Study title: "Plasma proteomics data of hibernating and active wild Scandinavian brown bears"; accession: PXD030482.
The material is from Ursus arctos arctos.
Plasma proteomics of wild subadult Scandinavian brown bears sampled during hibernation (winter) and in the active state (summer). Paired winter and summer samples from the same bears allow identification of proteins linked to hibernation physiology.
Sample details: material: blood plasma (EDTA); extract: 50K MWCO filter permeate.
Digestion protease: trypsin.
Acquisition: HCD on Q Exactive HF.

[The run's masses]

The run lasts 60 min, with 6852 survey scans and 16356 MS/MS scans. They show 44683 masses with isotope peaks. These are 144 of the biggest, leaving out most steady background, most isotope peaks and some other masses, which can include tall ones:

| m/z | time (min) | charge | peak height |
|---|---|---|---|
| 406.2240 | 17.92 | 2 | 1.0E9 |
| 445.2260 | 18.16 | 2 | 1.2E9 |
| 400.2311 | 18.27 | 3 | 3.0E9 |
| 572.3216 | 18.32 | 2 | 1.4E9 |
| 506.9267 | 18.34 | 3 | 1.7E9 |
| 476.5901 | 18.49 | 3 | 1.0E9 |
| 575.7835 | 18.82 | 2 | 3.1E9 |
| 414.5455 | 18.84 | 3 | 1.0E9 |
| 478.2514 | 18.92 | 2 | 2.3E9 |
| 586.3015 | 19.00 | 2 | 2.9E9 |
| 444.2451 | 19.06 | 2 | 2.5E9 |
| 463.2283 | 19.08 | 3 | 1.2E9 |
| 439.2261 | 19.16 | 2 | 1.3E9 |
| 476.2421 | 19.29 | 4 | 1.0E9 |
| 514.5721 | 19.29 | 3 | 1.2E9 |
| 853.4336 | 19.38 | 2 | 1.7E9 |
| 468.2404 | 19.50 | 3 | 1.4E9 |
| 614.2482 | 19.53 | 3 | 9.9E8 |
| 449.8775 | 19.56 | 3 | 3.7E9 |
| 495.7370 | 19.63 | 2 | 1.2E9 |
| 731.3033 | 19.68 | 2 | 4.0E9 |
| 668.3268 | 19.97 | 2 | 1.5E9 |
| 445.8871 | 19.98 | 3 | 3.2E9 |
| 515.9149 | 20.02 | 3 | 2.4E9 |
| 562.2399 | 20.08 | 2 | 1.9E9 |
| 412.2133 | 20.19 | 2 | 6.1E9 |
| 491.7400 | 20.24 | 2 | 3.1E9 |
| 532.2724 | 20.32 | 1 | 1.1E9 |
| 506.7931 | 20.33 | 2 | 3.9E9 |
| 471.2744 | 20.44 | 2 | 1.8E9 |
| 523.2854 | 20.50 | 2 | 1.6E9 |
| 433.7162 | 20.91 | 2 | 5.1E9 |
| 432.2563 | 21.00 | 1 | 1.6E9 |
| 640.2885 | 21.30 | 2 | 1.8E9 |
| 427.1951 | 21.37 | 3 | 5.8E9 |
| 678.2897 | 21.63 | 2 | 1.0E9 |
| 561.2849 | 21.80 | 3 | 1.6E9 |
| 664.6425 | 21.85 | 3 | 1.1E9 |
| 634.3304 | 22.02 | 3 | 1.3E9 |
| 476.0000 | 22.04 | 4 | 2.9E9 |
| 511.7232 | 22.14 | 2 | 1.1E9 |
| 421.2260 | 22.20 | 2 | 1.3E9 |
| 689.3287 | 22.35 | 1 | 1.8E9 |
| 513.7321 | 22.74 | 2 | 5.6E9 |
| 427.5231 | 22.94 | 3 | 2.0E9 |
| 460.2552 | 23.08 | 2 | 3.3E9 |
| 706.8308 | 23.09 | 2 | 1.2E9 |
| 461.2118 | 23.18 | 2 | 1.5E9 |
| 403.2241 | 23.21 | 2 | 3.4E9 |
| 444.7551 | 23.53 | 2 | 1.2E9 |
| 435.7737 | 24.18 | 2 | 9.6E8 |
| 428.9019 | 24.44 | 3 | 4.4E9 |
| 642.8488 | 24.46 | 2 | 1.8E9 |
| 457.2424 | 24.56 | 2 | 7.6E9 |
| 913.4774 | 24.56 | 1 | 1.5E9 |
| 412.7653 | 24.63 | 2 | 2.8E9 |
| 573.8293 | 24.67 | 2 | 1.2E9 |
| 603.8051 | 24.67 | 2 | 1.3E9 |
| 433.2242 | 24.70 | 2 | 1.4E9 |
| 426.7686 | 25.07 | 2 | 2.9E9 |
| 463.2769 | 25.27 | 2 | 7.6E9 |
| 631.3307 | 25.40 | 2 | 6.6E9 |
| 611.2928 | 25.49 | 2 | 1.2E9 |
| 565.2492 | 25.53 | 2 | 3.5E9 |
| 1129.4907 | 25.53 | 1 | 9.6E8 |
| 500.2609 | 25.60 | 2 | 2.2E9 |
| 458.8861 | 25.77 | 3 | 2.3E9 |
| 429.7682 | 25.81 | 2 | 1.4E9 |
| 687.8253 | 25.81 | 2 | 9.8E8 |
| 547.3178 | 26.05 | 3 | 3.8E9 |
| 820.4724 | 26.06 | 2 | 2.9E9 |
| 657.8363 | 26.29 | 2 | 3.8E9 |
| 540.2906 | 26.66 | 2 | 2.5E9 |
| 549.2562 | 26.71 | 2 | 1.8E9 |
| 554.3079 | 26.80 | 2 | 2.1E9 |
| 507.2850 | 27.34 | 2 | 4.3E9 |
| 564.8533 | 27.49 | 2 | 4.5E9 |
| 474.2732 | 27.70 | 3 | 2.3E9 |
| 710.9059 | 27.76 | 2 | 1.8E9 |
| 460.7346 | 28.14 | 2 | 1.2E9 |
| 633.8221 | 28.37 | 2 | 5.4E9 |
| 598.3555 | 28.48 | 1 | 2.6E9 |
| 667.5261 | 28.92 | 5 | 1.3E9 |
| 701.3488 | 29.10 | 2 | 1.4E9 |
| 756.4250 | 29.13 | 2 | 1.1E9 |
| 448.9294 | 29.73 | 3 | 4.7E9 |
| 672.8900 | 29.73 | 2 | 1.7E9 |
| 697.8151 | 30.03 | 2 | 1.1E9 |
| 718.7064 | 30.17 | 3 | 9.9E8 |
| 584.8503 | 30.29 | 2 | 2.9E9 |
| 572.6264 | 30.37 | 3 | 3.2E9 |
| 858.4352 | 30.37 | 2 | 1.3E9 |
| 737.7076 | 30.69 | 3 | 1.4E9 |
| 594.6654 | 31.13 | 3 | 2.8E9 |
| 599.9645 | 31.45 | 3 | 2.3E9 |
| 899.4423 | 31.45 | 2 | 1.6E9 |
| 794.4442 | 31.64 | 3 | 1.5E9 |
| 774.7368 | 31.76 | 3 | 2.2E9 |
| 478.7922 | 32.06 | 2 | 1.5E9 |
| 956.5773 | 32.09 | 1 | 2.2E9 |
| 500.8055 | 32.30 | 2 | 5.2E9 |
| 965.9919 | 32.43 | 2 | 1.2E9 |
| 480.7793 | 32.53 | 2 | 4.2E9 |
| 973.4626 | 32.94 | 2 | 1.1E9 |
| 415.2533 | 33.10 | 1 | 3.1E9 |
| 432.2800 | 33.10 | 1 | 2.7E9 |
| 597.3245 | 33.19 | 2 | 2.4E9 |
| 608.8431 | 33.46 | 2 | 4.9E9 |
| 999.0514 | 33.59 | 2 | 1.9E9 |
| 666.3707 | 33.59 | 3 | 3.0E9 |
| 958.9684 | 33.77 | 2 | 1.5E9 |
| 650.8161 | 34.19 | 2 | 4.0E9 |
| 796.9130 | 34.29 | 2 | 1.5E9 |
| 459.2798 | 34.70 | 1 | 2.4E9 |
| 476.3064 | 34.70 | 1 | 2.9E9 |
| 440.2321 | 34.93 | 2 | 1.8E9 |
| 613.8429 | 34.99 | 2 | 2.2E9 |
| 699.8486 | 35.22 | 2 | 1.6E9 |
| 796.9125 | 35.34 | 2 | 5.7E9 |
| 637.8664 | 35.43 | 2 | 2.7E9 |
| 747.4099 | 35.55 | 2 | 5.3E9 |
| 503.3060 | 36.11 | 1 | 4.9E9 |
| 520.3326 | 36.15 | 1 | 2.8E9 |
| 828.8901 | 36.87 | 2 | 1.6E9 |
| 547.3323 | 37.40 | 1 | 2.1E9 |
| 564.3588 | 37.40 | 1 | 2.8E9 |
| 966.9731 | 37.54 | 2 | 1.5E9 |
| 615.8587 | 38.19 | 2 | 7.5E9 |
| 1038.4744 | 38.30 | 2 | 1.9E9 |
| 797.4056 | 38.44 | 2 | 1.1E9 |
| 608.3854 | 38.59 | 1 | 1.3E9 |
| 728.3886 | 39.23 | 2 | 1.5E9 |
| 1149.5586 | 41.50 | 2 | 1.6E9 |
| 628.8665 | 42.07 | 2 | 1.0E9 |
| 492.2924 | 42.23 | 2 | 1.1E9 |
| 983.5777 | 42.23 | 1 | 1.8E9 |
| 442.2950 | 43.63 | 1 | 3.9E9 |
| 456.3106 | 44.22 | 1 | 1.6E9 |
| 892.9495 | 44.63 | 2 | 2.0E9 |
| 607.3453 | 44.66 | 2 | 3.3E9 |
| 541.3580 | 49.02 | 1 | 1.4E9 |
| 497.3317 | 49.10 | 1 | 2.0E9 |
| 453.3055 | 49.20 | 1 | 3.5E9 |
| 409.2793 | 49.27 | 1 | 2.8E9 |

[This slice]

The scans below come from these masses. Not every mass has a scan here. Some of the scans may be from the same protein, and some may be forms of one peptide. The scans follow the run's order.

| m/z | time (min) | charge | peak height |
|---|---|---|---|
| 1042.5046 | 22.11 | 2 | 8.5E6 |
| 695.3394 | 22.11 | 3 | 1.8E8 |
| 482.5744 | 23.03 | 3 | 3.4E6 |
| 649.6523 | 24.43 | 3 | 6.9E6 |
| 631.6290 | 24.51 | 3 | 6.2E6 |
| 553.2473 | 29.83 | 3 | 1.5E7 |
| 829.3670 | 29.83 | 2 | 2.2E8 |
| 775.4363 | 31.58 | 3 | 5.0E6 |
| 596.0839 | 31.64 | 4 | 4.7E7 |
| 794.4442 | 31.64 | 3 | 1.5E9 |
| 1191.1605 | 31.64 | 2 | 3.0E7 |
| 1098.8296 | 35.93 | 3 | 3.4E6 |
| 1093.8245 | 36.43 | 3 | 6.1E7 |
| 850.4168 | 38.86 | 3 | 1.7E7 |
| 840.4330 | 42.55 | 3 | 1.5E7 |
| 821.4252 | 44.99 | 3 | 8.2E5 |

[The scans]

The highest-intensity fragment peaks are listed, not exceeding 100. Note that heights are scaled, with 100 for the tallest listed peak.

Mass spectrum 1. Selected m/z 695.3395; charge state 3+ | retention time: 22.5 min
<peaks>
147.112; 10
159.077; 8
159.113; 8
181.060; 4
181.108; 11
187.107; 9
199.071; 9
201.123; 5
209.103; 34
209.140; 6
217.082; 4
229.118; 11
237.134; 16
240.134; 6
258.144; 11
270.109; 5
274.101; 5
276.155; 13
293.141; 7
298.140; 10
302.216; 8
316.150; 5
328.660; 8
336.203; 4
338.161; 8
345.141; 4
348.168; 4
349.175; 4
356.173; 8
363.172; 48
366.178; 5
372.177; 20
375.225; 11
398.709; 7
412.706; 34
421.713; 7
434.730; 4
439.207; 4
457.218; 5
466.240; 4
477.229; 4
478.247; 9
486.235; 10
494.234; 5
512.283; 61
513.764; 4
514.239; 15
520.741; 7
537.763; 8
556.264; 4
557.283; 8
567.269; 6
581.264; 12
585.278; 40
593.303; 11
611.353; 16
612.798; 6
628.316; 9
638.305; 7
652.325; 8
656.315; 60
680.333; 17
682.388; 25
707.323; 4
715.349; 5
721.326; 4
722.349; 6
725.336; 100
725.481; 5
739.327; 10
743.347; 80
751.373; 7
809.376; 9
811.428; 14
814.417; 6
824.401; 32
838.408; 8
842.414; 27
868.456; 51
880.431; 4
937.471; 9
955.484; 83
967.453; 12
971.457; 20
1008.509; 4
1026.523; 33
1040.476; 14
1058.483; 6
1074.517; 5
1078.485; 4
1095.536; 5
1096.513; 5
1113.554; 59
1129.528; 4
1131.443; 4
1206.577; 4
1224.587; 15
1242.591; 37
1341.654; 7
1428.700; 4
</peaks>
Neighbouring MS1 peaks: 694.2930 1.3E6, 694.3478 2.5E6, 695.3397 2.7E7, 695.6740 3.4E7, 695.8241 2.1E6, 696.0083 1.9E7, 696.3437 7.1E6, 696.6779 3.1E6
Putative peptide: HAFTGAASVESASGEAVHVEK
Confidence in the match: 99%
Lower-ranked matches: n/a
Protein: Alpha-2-HS-glycoprotein (AHSG, A0A384D8Z2, Ursus maritimus)
Identified fragments: 147.112 -> y1, 276.155 -> y2, 375.225 -> y3, 512.283 -> y4, 611.353 -> y5, 682.388 -> y6, 811.428 -> y7, 868.456 -> y8, 434.730 -> y8(2+), 955.484 -> y9, 478.247 -> y9(2+), 1026.523 -> y10, 513.764 -> y10(2+), 1113.554 -> y11, 557.283 -> y11(2+), 1242.591 -> y12, 1341.654 -> y13, 1428.700 -> y14, 209.103 -> b2, 356.173 -> b3, 457.218 -> b4, 514.239 -> b5, 585.278 -> b6, 293.141 -> b6(2+), 656.315 -> b7, 328.660 -> b7(2+), 743.347 -> b8, 372.177 -> b8(2+), 842.414 -> b9, 421.713 -> b9(2+), 971.457 -> b10, 486.235 -> b10(2+), 1058.483 -> b11, 1129.528 -> b12, 258.144 -> y2-18, 937.471 -> y9-18, 1008.509 -> y10-18, 1095.536 -> y11-18, 1096.513 -> y11-17, 1224.587 -> y12-18, 612.798 -> y12-18(2+), 338.161 -> b3-18, 439.207 -> b4-18, 567.269 -> b6-18, 638.305 -> b7-18, 725.336 -> b8-18, 363.172 -> b8-18(2+), 824.401 -> b9-18, 412.706 -> b9-18(2+), 477.229 -> b10-18(2+), 1040.476 -> b11-18, 520.741 -> b11-18(2+), 556.264 -> b12-18(2+), 181.108 -> a2, 628.316 -> a7, 715.349 -> a8, 814.417 -> a9, 159.077 -> int. TG, 159.113 -> int. SV-28, 187.107 -> int. SV, 199.071 -> int. ES-18, 201.123 -> int. VE-28, 209.140 -> int. VH-28, 217.082 -> int. ES, 229.118 -> int. VE, 237.134 -> int. VH, 274.101 -> int. SGE, 298.140 -> int. SVE-18, 316.150 -> int. SVE, 336.203 -> int. VHV, 345.141 -> int. ASGE, 348.168 -> int. HVE-18, 366.178 -> int. HVE

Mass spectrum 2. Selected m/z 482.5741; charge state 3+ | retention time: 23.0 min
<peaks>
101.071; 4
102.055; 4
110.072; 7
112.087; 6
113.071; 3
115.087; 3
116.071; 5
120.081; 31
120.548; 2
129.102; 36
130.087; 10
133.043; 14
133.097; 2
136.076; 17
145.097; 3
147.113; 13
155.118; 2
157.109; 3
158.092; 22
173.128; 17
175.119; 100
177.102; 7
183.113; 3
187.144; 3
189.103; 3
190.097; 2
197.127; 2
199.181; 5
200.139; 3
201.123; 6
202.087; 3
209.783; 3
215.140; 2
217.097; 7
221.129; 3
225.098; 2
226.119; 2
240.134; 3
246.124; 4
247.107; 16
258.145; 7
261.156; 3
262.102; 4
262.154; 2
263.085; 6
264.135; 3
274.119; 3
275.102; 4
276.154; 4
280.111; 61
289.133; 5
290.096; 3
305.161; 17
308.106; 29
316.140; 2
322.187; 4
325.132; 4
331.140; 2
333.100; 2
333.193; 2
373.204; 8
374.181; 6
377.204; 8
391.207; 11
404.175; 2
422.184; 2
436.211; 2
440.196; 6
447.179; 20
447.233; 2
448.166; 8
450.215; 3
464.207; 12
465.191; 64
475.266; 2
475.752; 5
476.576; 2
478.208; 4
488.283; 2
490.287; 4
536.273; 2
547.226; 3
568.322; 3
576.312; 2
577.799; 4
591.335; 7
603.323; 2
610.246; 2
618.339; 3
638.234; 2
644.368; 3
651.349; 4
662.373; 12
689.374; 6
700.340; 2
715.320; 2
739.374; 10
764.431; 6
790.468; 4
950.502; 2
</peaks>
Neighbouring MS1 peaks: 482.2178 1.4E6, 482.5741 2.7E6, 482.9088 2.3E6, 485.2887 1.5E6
Putative peptide: QYGFC[Carbamidomethyl]KATLTEK
Confidence in the match: 99%
Lower-ranked matches: n/a
Protein: Alpha-2-HS-glycoprotein (AHSG, A0A384D8Z2, Ursus maritimus)
Identified fragments: 147.113 -> y1, 276.154 -> y2, 377.204 -> y3, 189.103 -> y3(2+), 490.287 -> y4, 591.335 -> y5, 662.373 -> y6, 790.468 -> y7, 950.502 -> y8, 475.752 -> y8(2+), 577.799 -> y10(2+), 129.102 -> y1-18, 130.087 -> y1-17, 258.145 -> y2-18, 644.368 -> y6-18, 274.119 -> b2-18, 275.102 -> b2-17, 331.140 -> b3-18, 478.208 -> b4-18, 638.234 -> b5-18, 101.071 -> a1, 264.135 -> a2, 476.576 -> prec-18(3+), 102.055 -> imm E, 120.081 -> imm F, 133.043 -> imm C(cam), 136.076 -> imm Y

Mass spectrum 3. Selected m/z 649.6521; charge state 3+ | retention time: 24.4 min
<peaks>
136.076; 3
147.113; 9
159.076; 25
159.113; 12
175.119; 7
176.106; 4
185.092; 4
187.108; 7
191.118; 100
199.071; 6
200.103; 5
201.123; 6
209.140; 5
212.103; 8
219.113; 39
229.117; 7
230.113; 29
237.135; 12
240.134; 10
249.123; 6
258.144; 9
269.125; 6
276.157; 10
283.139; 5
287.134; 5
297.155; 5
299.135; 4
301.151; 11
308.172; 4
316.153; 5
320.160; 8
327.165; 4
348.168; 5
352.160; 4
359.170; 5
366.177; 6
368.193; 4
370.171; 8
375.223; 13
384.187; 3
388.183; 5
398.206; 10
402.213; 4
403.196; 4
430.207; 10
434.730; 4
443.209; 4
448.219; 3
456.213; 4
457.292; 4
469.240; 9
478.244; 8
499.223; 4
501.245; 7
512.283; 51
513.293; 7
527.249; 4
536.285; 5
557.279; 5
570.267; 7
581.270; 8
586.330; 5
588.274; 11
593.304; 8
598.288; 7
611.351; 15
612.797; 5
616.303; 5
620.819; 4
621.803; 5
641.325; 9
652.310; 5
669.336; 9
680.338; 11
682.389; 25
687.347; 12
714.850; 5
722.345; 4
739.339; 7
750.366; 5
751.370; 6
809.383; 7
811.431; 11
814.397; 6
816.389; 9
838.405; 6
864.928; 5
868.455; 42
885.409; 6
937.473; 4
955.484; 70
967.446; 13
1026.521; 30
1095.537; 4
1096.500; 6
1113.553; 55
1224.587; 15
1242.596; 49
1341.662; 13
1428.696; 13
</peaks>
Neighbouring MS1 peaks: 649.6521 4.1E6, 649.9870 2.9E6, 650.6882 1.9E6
Compared with scan 1, this peptide measures about 137.06 Da lighter. The peaks in common include that scan's y9, y9(2+), y10, y11, y11(2+), y12, y13 and y14. Moved by the same mass: that scan's b3 to 219.113 (b2 here), b4 to 320.160 (b3 here), b6 to 448.219 (b5 here).
Putative peptide: AFTGAASVESASGEAVHVEK
Confidence in the match: 99%
Lower-ranked matches: n/a
Protein: Alpha-2-HS-glycoprotein (AHSG, A0A384D8Z2, Ursus maritimus)
Identified fragments: 147.113 -> y1, 276.157 -> y2, 375.223 -> y3, 512.283 -> y4, 611.351 -> y5, 682.389 -> y6, 811.431 -> y7, 868.455 -> y8, 434.730 -> y8(2+), 955.484 -> y9, 478.244 -> y9(2+), 1026.521 -> y10, 1113.553 -> y11, 557.279 -> y11(2+), 1242.596 -> y12, 621.803 -> y12(2+), 1341.662 -> y13, 1428.696 -> y14, 714.850 -> y14(2+), 750.366 -> y15(2+), 814.397 -> y17(2+), 864.928 -> y18(2+), 219.113 -> b2, 320.160 -> b3, 448.219 -> b5, 258.144 -> y2-18, 937.473 -> y9-18, 469.240 -> y9-18(2+), 1095.537 -> y11-18, 1224.587 -> y12-18, 612.797 -> y12-18(2+), 359.170 -> b4-18, 430.207 -> b5-18, 501.245 -> b6-18, 588.274 -> b7-18, 687.347 -> b8-18, 816.389 -> b9-18, 191.118 -> a2, 159.076 -> int. TG, 159.113 -> int. SV-28, 187.108 -> int. SV, 200.103 -> int. GAA, 201.123 -> int. VE-28, 209.140 -> int. VH-28, 212.103 -> int. TGA-18, 229.117 -> int. VE, 230.113 -> int. TGA, 237.135 -> int. VH, 249.123 -> int. FT, 287.134 -> int. GAAS, 301.151 -> int. TGAA, 308.172 -> int. AVH, 316.153 -> int. SVE, 348.168 -> int. HVE-18, 366.177 -> int. HVE

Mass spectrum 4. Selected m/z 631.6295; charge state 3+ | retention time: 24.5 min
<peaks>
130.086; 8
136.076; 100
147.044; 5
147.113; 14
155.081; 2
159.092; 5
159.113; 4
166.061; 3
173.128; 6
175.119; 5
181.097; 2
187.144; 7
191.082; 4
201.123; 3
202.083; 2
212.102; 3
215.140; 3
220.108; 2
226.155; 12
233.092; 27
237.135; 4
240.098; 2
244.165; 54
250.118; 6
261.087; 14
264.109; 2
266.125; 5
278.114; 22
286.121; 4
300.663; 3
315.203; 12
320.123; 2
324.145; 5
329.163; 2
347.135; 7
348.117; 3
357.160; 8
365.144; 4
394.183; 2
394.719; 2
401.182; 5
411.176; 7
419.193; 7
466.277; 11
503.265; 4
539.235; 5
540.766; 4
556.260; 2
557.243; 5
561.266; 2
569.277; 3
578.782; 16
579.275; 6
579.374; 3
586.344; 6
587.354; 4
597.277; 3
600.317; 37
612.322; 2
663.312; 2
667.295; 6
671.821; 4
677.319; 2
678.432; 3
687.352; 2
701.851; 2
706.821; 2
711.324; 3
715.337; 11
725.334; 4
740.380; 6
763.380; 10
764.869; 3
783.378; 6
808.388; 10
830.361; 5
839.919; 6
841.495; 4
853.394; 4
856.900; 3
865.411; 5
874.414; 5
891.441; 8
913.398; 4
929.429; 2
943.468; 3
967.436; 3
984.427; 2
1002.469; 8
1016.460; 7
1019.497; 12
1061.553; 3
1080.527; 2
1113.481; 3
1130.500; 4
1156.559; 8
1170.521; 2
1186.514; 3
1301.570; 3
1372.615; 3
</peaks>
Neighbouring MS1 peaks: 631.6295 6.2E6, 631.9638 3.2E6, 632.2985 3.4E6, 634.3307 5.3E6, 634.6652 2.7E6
Putative peptide: YNSVSWHQQYPGMAPK
Confidence in the match: 75%
Lower-ranked matches: something unlisted - 25%
Identified fragments: 147.113 -> y1, 244.165 -> y2, 315.203 -> y3, 503.265 -> y5, 600.317 -> y6, 300.663 -> y6(2+), 763.380 -> y7, 891.441 -> y8, 1019.497 -> y9, 1156.559 -> y10, 578.782 -> y10(2+), 671.821 -> y11(2+), 715.337 -> y12(2+), 764.869 -> y13(2+), 808.388 -> y14(2+), 865.411 -> y15(2+), 278.114 -> b2, 365.144 -> b3, 1130.500 -> b9, 130.086 -> y1-17, 226.155 -> y2-18, 874.414 -> y8-17, 1002.469 -> y9-17, 663.312 -> y11-17(2+), 706.821 -> y12-17(2+), 856.900 -> y15-17(2+), 261.087 -> b2-17, 347.135 -> b3-18, 348.117 -> b3-17, 984.427 -> b8-18, 1113.481 -> b9-17, 557.243 -> b9-17(2+), 1372.615 -> b11-18, 250.118 -> a2, 155.081 -> int. PG, 202.083 -> int. NS, 266.125 -> int. HQ, 286.121 -> int. PGM, 324.145 -> int. WH, 357.160 -> int. PGMA, 394.183 -> int. HQQ, 411.176 -> int. SWH, 539.235 -> int. SWHQ, 136.076 -> imm Y, 159.092 -> imm W

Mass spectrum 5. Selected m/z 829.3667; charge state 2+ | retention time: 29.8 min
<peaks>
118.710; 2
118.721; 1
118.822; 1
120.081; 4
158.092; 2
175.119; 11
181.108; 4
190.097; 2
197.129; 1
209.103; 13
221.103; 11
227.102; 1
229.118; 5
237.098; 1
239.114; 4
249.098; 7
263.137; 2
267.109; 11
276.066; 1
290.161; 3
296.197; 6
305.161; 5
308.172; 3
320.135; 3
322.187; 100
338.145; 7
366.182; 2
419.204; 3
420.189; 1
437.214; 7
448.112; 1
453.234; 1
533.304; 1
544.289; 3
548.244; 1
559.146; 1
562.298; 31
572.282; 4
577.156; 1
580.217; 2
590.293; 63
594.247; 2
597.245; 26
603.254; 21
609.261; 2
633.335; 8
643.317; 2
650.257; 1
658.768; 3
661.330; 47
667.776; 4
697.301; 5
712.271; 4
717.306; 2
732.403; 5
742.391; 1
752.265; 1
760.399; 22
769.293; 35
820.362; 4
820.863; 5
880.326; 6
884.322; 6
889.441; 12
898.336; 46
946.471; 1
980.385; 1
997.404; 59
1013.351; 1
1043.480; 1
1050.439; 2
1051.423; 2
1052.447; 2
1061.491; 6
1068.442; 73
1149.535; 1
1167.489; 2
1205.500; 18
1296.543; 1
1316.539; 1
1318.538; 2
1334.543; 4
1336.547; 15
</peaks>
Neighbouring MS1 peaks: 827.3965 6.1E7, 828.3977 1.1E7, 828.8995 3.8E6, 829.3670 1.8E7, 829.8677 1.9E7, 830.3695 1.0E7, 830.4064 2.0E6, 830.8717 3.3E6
Putative peptide: [Gln->pyro-Glu]-QLVEHAVEGDC[Carbamidomethyl]DFR
Confidence in the match: 99%
Lower-ranked matches: n/a
Protein: Alpha-2-HS-glycoprotein (AHSG, A0A384D8Z2, Ursus maritimus)
Identified fragments: 175.119 -> y1, 322.187 -> y2, 437.214 -> y3, 597.245 -> y4, 712.271 -> y5, 769.293 -> y6, 898.336 -> y7, 997.404 -> y8, 1068.442 -> y9, 1205.500 -> y10, 603.254 -> y10(2+), 1334.543 -> y11, 667.776 -> y11(2+), 717.306 -> y12(2+), 453.234 -> b4, 590.293 -> b5, 661.330 -> b6, 760.399 -> b7, 889.441 -> b8, 946.471 -> b9, 1061.491 -> b10, 1336.547 -> b12, 158.092 -> y1-17, 305.161 -> y2-17, 419.204 -> y3-18, 420.189 -> y3-17, 580.217 -> y4-17, 752.265 -> y6-17, 880.326 -> y7-18, 980.385 -> y8-17, 1050.439 -> y9-18, 1051.423 -> y9-17, 594.247 -> y10-18(2+), 1316.539 -> y11-18, 658.768 -> y11-18(2+), 572.282 -> b5-18, 643.317 -> b6-18, 742.391 -> b7-18, 1043.480 -> b10-18, 1318.538 -> b12-18, 197.129 -> a2, 296.197 -> a3, 562.298 -> a5, 633.335 -> a6, 732.403 -> a7, 820.362 -> prec-18(2+), 181.108 -> int. HA-28, 209.103 -> int. HA, 229.118 -> int. VE, 239.114 -> int. EH-28, 249.098 -> int. EH-18, 267.109 -> int. EH, 276.066 -> int. DC[Carbamidomethyl], 308.172 -> int. HAV, 320.135 -> int. EHA-18, 338.145 -> int. EHA, 448.112 -> int. GDC[Carbamidomethyl]D, 120.081 -> imm F, 820.863 -> prec-18(2+) M+1

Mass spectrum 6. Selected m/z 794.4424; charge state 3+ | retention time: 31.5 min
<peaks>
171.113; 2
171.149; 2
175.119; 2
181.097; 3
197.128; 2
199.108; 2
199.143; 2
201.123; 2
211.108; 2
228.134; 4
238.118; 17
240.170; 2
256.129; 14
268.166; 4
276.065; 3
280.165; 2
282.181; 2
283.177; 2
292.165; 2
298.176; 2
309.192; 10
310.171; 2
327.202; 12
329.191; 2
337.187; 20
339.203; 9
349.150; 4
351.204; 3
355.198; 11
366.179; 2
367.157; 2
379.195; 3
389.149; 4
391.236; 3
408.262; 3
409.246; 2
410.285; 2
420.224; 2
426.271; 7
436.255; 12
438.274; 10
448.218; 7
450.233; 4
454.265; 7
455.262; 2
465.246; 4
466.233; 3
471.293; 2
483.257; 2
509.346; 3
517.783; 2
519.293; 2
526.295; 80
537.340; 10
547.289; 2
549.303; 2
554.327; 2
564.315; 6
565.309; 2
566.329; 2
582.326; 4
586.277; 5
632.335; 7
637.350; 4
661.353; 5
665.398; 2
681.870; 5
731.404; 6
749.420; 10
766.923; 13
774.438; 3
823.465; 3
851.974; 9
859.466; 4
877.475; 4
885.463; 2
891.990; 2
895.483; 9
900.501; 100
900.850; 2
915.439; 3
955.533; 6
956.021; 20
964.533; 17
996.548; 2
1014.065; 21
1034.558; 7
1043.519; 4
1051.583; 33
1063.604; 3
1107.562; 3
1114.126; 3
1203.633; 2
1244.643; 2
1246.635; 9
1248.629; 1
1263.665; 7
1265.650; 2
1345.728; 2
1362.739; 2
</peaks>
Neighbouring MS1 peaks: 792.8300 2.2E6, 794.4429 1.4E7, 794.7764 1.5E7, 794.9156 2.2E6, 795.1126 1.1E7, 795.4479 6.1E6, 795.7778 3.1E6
Putative peptide: GPTVVQPGIAVVPDPVLRPC[Carbamidomethyl]PGR
Confidence in the match: 99%
Lower-ranked matches: n/a
Protein: Alpha-2-HS-glycoprotein (AHSG, A0A384D8Z2, Ursus maritimus)
Identified fragments: 175.119 -> y1, 329.191 -> y3, 586.277 -> y5, 1051.583 -> y9, 526.295 -> y9(2+), 1263.665 -> y11, 632.335 -> y11(2+), 1362.739 -> y12, 681.870 -> y12(2+), 731.404 -> y13(2+), 766.923 -> y14(2+), 823.465 -> y15(2+), 851.974 -> y16(2+), 900.501 -> y17(2+), 964.533 -> y18(2+), 1014.065 -> y19(2+), 1063.604 -> y20(2+), 1114.126 -> y21(2+), 256.129 -> b3, 355.198 -> b4, 454.265 -> b5, 582.326 -> b6, 1034.558 -> y9-17, 517.783 -> y9-17(2+), 1246.635 -> y11-17, 891.990 -> y17-17(2+), 955.533 -> y18-18(2+), 956.021 -> y18-17(2+), 238.118 -> b3-18, 337.187 -> b4-18, 436.255 -> b5-18, 564.315 -> b6-18, 228.134 -> a3, 327.202 -> a4, 426.271 -> a5, 554.327 -> a6, 171.113 -> int. GI, 171.149 -> int. VV-28, 181.097 -> int. PT-18, 197.128 -> int. VP, 199.108 -> int. PT, 199.143 -> int. VV, 201.123 -> int. TV, 268.166 -> int. PGI, 280.165 -> int. PTV-18, 298.176 -> int. PTV, 339.203 -> int. PGIA, 438.274 -> int. PGIAV, 537.340 -> int. PGIAVV

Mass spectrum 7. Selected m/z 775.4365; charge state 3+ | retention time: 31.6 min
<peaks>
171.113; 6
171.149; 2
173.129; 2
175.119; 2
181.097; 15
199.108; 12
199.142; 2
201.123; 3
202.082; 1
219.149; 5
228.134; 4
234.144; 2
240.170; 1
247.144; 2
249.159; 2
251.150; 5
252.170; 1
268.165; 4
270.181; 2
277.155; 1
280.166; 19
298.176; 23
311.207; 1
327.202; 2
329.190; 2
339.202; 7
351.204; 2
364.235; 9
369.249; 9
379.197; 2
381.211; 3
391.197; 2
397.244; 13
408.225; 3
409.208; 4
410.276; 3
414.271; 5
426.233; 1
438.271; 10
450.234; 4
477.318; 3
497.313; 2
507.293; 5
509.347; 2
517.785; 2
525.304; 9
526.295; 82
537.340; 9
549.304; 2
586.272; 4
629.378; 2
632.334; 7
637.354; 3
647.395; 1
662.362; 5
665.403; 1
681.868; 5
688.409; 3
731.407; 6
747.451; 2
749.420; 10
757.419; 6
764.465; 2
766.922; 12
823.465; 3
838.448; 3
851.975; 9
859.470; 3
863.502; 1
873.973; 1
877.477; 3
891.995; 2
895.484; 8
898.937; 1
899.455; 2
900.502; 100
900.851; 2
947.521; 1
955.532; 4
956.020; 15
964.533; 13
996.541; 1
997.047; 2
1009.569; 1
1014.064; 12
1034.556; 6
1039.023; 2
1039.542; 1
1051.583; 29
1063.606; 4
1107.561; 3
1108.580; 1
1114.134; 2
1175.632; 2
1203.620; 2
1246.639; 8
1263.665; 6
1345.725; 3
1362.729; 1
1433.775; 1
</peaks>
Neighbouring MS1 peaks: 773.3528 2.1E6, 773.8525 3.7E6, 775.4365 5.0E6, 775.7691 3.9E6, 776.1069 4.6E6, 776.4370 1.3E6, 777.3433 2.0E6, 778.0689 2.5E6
Relative to scan 6, the neutral mass is about 57.02 Da lighter. Recurring here: scan 6's y13(2+), y14(2+), y15(2+), y16(2+), y17(2+), y18(2+), y19(2+) and y20(2+). Moved by the same mass: scan 6's b3 to 199.108 (b2 here), b4 to 298.176 (b3 here), b5 to 397.244 (b4 here), b6 to 525.304 (b5 here).
Putative peptide: PTVVQPGIAVVPDPVLRPC[Carbamidomethyl]PGR
Confidence in the match: 99%
Lower-ranked matches: n/a
Protein: Alpha-2-HS-glycoprotein (AHSG, A0A384D8Z2, Ursus maritimus)
Identified fragments: 175.119 -> y1, 329.190 -> y3, 586.272 -> y5, 1051.583 -> y9, 526.295 -> y9(2+), 1263.665 -> y11, 632.334 -> y11(2+), 1362.729 -> y12, 681.868 -> y12(2+), 731.407 -> y13(2+), 766.922 -> y14(2+), 823.465 -> y15(2+), 851.975 -> y16(2+), 900.502 -> y17(2+), 964.533 -> y18(2+), 1014.064 -> y19(2+), 1063.606 -> y20(2+), 199.108 -> b2, 298.176 -> b3, 397.244 -> b4, 525.304 -> b5, 863.502 -> b9, 1034.556 -> y9-17, 517.785 -> y9-17(2+), 1246.639 -> y11-17, 891.995 -> y17-17(2+), 955.532 -> y18-18(2+), 956.020 -> y18-17(2+), 181.097 -> b2-18, 280.166 -> b3-18, 507.293 -> b5-18, 171.113 -> a2, 270.181 -> a3, 369.249 -> a4, 173.129 -> int. TV-28, 201.123 -> int. TV, 228.134 -> int. VQ, 268.165 -> int. PGI, 327.202 -> int. VVQ, 339.202 -> int. PGIA, 409.208 -> int. VPDP, 438.271 -> int. PGIAV, 537.340 -> int. PGIAVV

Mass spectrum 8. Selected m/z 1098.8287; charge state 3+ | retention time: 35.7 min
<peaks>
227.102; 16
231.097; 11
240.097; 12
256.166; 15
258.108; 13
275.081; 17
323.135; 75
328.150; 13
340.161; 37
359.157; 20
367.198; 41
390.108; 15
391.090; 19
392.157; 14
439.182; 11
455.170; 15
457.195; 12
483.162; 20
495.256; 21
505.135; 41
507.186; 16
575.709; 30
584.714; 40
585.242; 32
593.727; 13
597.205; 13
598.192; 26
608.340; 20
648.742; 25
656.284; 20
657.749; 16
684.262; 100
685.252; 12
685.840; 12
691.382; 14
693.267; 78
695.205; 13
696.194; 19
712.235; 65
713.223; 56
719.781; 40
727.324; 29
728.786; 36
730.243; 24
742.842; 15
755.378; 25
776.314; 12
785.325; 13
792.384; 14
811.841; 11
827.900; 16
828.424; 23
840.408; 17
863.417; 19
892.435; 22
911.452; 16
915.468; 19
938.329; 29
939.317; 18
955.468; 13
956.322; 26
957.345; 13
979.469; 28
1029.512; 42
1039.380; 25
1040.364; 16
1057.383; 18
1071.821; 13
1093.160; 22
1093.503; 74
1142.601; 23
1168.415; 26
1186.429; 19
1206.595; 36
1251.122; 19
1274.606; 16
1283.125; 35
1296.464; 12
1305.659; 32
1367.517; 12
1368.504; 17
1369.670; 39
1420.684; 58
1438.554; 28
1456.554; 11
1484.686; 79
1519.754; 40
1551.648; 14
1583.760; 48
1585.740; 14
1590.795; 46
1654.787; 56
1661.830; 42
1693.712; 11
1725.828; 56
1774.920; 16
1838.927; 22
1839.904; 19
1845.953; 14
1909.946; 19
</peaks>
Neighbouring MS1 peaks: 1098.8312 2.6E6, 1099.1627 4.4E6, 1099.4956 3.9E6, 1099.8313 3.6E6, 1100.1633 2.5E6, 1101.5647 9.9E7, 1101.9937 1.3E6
Putative peptide: QPNC[Carbamidomethyl]DDPETEQAALAAVDYINSHM[Oxidation]LQGYK
Confidence in the match: 99%
Lower-ranked matches: n/a
Protein: Alpha-2-HS-glycoprotein (AHSG, A0A384D8Z2, Ursus maritimus)
Identified fragments: 367.198 -> y3, 495.256 -> y4, 608.340 -> y5, 755.378 -> y6, 892.435 -> y7, 979.469 -> y8, 1093.503 -> y9, 1206.595 -> y10, 1369.670 -> y11, 1484.686 -> y12, 742.842 -> y12(2+), 1583.760 -> y13, 792.384 -> y13(2+), 1654.787 -> y14, 827.900 -> y14(2+), 1725.828 -> y15, 863.417 -> y15(2+), 1838.927 -> y16, 1909.946 -> y17, 955.468 -> y17(2+), 1283.125 -> y23(2+), 340.161 -> b3, 730.243 -> b6, 1057.383 -> b9, 1186.429 -> b10, 1456.554 -> b13, 691.382 -> y6-64, 915.468 -> y8-64, 1029.512 -> y9-64, 1142.601 -> y10-64, 1305.659 -> y11-64, 1420.684 -> y12-64, 1519.754 -> y13-64, 1590.795 -> y14-64, 1661.830 -> y15-64, 1774.920 -> y16-64, 911.452 -> y16-17(2+), 1845.953 -> y17-64, 1251.122 -> y23-64(2+), 1274.606 -> y23-17(2+), 323.135 -> b3-17, 483.162 -> b4-17, 597.205 -> b5-18, 598.192 -> b5-17, 712.235 -> b6-18, 713.223 -> b6-17, 938.329 -> b8-18, 939.317 -> b8-17, 1039.380 -> b9-18, 1040.364 -> b9-17, 1168.415 -> b10-18, 1296.464 -> b11-18, 1367.517 -> b12-18, 1368.504 -> b12-17, 1438.554 -> b13-18, 1551.648 -> b14-18, 1693.712 -> b16-18, 1093.160 -> prec-17(3+), 227.102 -> int. PE, 231.097 -> int. ET, 240.097 -> int. EQ-18, 256.166 -> int. AAL, 258.108 -> int. EQ, 275.081 -> int. NC[Carbamidomethyl], 328.150 -> int. PET, 359.157 -> int. TEQ, 390.108 -> int. NC[Carbamidomethyl]D, 391.090 -> int. C[Carbamidomethyl]DD, 457.195 -> int. PETE, 505.135 -> int. NC[Carbamidomethyl]DD, 656.284 -> int. PETEQA

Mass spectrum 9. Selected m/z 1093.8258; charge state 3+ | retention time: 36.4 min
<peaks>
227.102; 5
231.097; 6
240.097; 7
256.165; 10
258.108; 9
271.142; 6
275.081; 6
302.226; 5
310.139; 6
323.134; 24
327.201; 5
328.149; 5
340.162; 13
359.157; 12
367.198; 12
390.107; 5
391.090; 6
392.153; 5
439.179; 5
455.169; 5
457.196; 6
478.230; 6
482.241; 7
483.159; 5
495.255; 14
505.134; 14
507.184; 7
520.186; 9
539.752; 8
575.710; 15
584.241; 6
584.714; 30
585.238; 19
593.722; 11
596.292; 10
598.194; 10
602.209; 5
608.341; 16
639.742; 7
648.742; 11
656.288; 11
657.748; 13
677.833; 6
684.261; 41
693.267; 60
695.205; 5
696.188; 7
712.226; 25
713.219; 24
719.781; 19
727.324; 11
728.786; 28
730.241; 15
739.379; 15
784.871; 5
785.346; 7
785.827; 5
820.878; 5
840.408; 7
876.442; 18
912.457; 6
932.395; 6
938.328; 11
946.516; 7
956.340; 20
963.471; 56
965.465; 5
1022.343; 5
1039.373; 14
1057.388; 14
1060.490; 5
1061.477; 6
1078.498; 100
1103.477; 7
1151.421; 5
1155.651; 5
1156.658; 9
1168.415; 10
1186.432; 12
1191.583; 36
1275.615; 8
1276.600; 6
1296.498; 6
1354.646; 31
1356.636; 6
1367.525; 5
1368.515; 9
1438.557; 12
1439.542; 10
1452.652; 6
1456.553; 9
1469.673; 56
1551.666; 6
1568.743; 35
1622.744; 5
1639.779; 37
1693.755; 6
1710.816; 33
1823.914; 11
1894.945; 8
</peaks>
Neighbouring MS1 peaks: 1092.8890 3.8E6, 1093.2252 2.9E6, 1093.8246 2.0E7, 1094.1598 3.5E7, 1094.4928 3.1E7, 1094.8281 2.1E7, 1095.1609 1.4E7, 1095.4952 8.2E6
Relative to scan 8, the neutral mass is about 15.01 Da lighter. The peaks in common include scan 8's b3, b6, b9, b10, b13, y3, y4 and y5. Moved by the same mass: that scan's y9 to 1078.498, y10 to 1191.583, y11 to 1354.646, y12 to 1469.673, y13 to 1568.743.
Putative peptide: QPNC[Carbamidomethyl]DDPETEQAALAAVDYIN[Deamidated]SHMLQGYK
Confidence in the match: 99%
Lower-ranked matches: n/a
Protein: Alpha-2-HS-glycoprotein (AHSG, A0A384D8Z2, Ursus maritimus)
Identified fragments: 367.198 -> y3, 495.255 -> y4, 608.341 -> y5, 739.379 -> y6, 876.442 -> y7, 963.471 -> y8, 482.241 -> y8(2+), 1078.498 -> y9, 539.752 -> y9(2+), 1191.583 -> y10, 596.292 -> y10(2+), 1354.646 -> y11, 677.833 -> y11(2+), 1469.673 -> y12, 1568.743 -> y13, 784.871 -> y13(2+), 1639.779 -> y14, 1710.816 -> y15, 1823.914 -> y16, 912.457 -> y16(2+), 1894.945 -> y17, 1275.615 -> y23(2+), 340.162 -> b3, 730.241 -> b6, 956.340 -> b8, 1057.388 -> b9, 1186.432 -> b10, 1456.553 -> b13, 478.230 -> y4-17, 1060.490 -> y9-18, 1061.477 -> y9-17, 1452.652 -> y12-17, 1622.744 -> y14-17, 323.134 -> b3-17, 598.194 -> b5-17, 713.219 -> b6-17, 938.328 -> b8-18, 1039.373 -> b9-18, 1168.415 -> b10-18, 1367.525 -> b12-18, 1368.515 -> b12-17, 1438.557 -> b13-18, 1439.542 -> b13-17, 227.102 -> int. PE, 231.097 -> int. ET, 240.097 -> int. EQ-18, 256.165 -> int. AAL, 258.108 -> int. EQ, 271.142 -> int. QAA, 275.081 -> int. NC[Carbamidomethyl], 310.139 -> int. PET-18, 327.201 -> int. AALA, 328.149 -> int. PET, 359.157 -> int. TEQ, 390.107 -> int. NC[Carbamidomethyl]D, 391.090 -> int. C[Carbamidomethyl]DD, 457.196 -> int. PETE, 505.134 -> int. NC[Carbamidomethyl]DD, 656.288 -> int. PETEQA

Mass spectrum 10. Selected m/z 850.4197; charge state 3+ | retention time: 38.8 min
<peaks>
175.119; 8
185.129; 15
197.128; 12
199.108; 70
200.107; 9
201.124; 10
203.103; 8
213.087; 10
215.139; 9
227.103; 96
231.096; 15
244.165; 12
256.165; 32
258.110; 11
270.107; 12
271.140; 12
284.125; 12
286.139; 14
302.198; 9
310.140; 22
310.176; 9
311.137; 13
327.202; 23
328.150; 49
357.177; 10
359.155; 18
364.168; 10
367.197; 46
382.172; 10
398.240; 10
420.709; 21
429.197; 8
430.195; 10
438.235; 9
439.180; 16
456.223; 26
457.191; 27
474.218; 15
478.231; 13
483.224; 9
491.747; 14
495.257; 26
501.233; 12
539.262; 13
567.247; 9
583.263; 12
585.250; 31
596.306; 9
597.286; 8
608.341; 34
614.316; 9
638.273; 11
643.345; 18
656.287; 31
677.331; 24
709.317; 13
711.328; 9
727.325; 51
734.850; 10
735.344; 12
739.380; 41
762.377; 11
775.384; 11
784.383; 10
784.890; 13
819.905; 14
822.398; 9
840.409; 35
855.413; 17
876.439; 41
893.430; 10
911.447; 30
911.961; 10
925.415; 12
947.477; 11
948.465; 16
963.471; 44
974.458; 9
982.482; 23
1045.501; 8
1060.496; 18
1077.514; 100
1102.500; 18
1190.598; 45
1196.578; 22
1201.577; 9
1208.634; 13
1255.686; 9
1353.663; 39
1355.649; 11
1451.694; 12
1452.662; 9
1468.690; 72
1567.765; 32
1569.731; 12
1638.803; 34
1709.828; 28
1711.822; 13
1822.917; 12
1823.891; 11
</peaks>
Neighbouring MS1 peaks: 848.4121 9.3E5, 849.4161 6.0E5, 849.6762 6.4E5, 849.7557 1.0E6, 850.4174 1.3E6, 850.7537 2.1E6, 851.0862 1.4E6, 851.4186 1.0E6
Against scan 9, the neutral mass is about 730.22 Da lighter. The peaks in common include scan 9's y3, y4, y5, y6, y7 and y8.
Putative peptide: PETEQAALAAVDYINSHMLQGYK
Confidence in the match: 99%
Lower-ranked matches: n/a
Protein: Alpha-2-HS-glycoprotein (AHSG, A0A384D8Z2, Ursus maritimus)
Identified fragments: 310.176 -> y2, 367.197 -> y3, 495.257 -> y4, 608.341 -> y5, 739.380 -> y6, 876.439 -> y7, 963.471 -> y8, 1077.514 -> y9, 539.262 -> y9(2+), 1190.598 -> y10, 1353.663 -> y11, 677.331 -> y11(2+), 1468.690 -> y12, 734.850 -> y12(2+), 1567.765 -> y13, 784.383 -> y13(2+), 1638.803 -> y14, 819.905 -> y14(2+), 1709.828 -> y15, 855.413 -> y15(2+), 1822.917 -> y16, 911.961 -> y16(2+), 947.477 -> y17(2+), 227.103 -> b2, 328.150 -> b3, 457.191 -> b4, 585.250 -> b5, 656.287 -> b6, 727.325 -> b7, 840.409 -> b8, 911.447 -> b9, 982.482 -> b10, 1196.578 -> b12, 478.231 -> y4-17, 1060.496 -> y9-17, 775.384 -> y13-18(2+), 310.140 -> b3-18, 439.180 -> b4-18, 638.273 -> b6-18, 709.317 -> b7-18, 822.398 -> b8-18, 893.430 -> b9-18, 1569.731 -> b15-17, 199.108 -> a2, 429.197 -> a4, 185.129 -> int. AL, 203.103 -> int. ET-28, 213.087 -> int. ET-18, 231.096 -> int. ET, 256.165 -> int. AAL, 258.110 -> int. EQ, 271.140 -> int. QAA, 286.139 -> int. AVD, 327.202 -> int. AALA, 357.177 -> int. AAVD, 359.155 -> int. TEQ, 430.195 -> int. TEQA, 784.890 -> y13(2+) M+1

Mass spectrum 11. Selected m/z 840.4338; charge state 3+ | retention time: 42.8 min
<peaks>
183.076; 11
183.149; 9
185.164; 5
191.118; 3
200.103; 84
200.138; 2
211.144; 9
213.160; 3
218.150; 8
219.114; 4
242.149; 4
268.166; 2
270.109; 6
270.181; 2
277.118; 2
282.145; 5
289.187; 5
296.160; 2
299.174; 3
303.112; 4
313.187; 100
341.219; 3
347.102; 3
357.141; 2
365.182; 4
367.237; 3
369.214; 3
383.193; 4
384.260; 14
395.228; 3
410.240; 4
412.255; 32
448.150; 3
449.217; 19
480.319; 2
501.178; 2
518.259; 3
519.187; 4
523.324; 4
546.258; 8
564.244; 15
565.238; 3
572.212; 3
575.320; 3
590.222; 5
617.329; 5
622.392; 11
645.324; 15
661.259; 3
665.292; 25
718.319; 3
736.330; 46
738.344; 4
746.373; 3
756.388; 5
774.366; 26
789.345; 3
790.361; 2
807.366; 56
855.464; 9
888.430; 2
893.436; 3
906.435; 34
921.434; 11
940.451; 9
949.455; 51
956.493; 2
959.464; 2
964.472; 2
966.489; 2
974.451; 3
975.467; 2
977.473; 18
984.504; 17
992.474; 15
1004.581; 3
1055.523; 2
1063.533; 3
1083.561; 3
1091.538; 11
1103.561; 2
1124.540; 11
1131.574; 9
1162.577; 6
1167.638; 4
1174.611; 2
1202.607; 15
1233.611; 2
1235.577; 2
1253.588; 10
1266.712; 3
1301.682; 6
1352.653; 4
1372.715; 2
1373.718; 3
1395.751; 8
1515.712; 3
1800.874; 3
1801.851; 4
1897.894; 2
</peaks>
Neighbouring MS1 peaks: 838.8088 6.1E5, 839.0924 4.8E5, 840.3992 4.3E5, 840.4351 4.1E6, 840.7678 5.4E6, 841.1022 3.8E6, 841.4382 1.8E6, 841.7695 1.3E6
Putative peptide: AQLVPLPPSTYVEFAVAATDC[Carbamidomethyl]AAK
Confidence in the match: 99%
Lower-ranked matches: n/a
Protein: Alpha-2-HS-glycoprotein (AHSG, A0A384D8Z2, Ursus maritimus)
Identified fragments: 218.150 -> y2, 289.187 -> y3, 449.217 -> y4, 564.244 -> y5, 665.292 -> y6, 736.330 -> y7, 807.366 -> y8, 906.435 -> y9, 977.473 -> y10, 1124.540 -> y11, 1253.588 -> y12, 1352.653 -> y13, 1515.712 -> y14, 1897.894 -> y18, 949.455 -> y18(2+), 200.103 -> b2, 313.187 -> b3, 412.255 -> b4, 622.392 -> b6, 1004.581 -> b10, 1167.638 -> b11, 1266.712 -> b12, 1395.751 -> b13, 200.138 -> y2-18, 718.319 -> y7-18, 888.430 -> y9-18, 959.464 -> y10-18, 1235.577 -> y12-18, 940.451 -> y18-18(2+), 183.076 -> b2-17, 296.160 -> b3-17, 395.228 -> b4-17, 384.260 -> a4, 183.149 -> int. PL-28, 185.164 -> int. LV-28, 191.118 -> int. FA-28, 211.144 -> int. PL, 213.160 -> int. LV, 219.114 -> int. FA, 242.149 -> int. QL, 277.118 -> int. EF, 282.145 -> int. PPS, 303.112 -> int. C[Carbamidomethyl]AA, 341.219 -> int. QLV, 347.102 -> int. DC[Carbamidomethyl]A, 383.193 -> int. PPST, 448.150 -> int. ATDC[Carbamidomethyl], 546.258 -> int. PPSTY, 645.324 -> int. PPSTYV

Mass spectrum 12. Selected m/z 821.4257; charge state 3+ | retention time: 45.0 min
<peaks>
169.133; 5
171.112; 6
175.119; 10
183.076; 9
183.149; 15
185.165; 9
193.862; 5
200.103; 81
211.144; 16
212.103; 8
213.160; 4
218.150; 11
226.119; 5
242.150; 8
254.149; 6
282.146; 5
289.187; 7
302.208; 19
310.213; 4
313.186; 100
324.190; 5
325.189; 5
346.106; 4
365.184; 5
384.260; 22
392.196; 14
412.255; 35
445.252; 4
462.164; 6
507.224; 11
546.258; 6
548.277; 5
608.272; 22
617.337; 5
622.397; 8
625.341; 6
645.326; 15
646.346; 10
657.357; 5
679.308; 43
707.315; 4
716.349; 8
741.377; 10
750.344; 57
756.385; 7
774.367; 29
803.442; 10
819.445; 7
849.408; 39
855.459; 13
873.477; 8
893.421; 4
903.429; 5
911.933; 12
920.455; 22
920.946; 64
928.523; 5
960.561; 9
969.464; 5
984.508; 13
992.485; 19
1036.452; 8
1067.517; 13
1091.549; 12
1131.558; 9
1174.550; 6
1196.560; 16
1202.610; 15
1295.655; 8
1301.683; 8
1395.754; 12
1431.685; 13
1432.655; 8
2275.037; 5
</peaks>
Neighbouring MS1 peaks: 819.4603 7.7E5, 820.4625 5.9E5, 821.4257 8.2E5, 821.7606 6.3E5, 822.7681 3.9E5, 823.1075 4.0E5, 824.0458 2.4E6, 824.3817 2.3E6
Relative to scan 11, this peptide measures about 57.02 Da lighter. Shared peaks include scan 11's b2, b3, b4, b6, b13, y2 and y3. Moved by the same mass: that scan's y4 to 392.196, y5 to 507.224, y6 to 608.272, y7 to 679.308, y8 to 750.344.
Putative peptide: AQLVPLPPSTYVEFAVAATDCAAK
Confidence in the match: 99%
Lower-ranked matches: n/a
Protein: Alpha-2-HS-glycoprotein (AHSG, A0A384D8Z2, Ursus maritimus)
Identified fragments: 218.150 -> y2, 289.187 -> y3, 392.196 -> y4, 507.224 -> y5, 608.272 -> y6, 679.308 -> y7, 750.344 -> y8, 849.408 -> y9, 920.455 -> y10, 1067.517 -> y11, 1196.560 -> y12, 920.946 -> y18(2+), 200.103 -> b2, 313.186 -> b3, 412.255 -> b4, 622.397 -> b6, 1395.754 -> b13, 903.429 -> y10-17, 911.933 -> y18-18(2+), 183.076 -> b2-17, 384.260 -> a4, 171.112 -> int. AV, 183.149 -> int. PL-28, 185.165 -> int. LV-28, 211.144 -> int. PL, 213.160 -> int. LV, 242.150 -> int. QL, 282.146 -> int. PPS, 310.213 -> int. LVP, 546.258 -> int. PPSTY, 645.326 -> int. PPSTYV

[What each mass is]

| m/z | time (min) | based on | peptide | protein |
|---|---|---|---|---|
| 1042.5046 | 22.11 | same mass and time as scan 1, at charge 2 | HAFTGAASVESASGEAVHVEK | AHSG |
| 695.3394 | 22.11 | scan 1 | HAFTGAASVESASGEAVHVEK | AHSG |
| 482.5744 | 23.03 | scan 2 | QYGFC[Carbamidomethyl]KATLTEK | AHSG |
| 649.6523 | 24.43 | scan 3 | AFTGAASVESASGEAVHVEK | AHSG |
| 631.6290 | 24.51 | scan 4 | YNSVSWHQQYPGMAPK (uncertain) | - |
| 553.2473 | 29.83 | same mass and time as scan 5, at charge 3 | [Gln->pyro-Glu]-QLVEHAVEGDC[Carbamidomethyl]DFR | AHSG |
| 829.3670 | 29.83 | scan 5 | [Gln->pyro-Glu]-QLVEHAVEGDC[Carbamidomethyl]DFR | AHSG |
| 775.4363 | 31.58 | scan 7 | PTVVQPGIAVVPDPVLRPC[Carbamidomethyl]PGR | AHSG |
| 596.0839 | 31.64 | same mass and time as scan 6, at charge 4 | GPTVVQPGIAVVPDPVLRPC[Carbamidomethyl]PGR | AHSG |
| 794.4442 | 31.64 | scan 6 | GPTVVQPGIAVVPDPVLRPC[Carbamidomethyl]PGR | AHSG |
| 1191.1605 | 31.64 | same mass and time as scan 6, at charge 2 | GPTVVQPGIAVVPDPVLRPC[Carbamidomethyl]PGR | AHSG |
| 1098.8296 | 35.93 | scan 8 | QPNC[Carbamidomethyl]DDPETEQAALAAVDYINSHM[Oxidation]LQGYK | AHSG |
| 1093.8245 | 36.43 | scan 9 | QPNC[Carbamidomethyl]DDPETEQAALAAVDYIN[Deamidated]SHMLQGYK | AHSG |
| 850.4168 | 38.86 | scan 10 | PETEQAALAAVDYINSHMLQGYK | AHSG |
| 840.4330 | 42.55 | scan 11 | AQLVPLPPSTYVEFAVAATDC[Carbamidomethyl]AAK | AHSG |
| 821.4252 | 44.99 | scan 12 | AQLVPLPPSTYVEFAVAATDCAAK | AHSG |

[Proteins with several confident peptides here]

- Scans 1, 2, 3, 5, 6, 7, 8, 9, 10, 11 and 12: 9 peptides of Alpha-2-HS-glycoprotein (AHSG, A0A384D8Z2, Ursus maritimus). These scans cover residues 29-57, 104-117, 188-211, 226-237 and 315-358 of its 364 residues.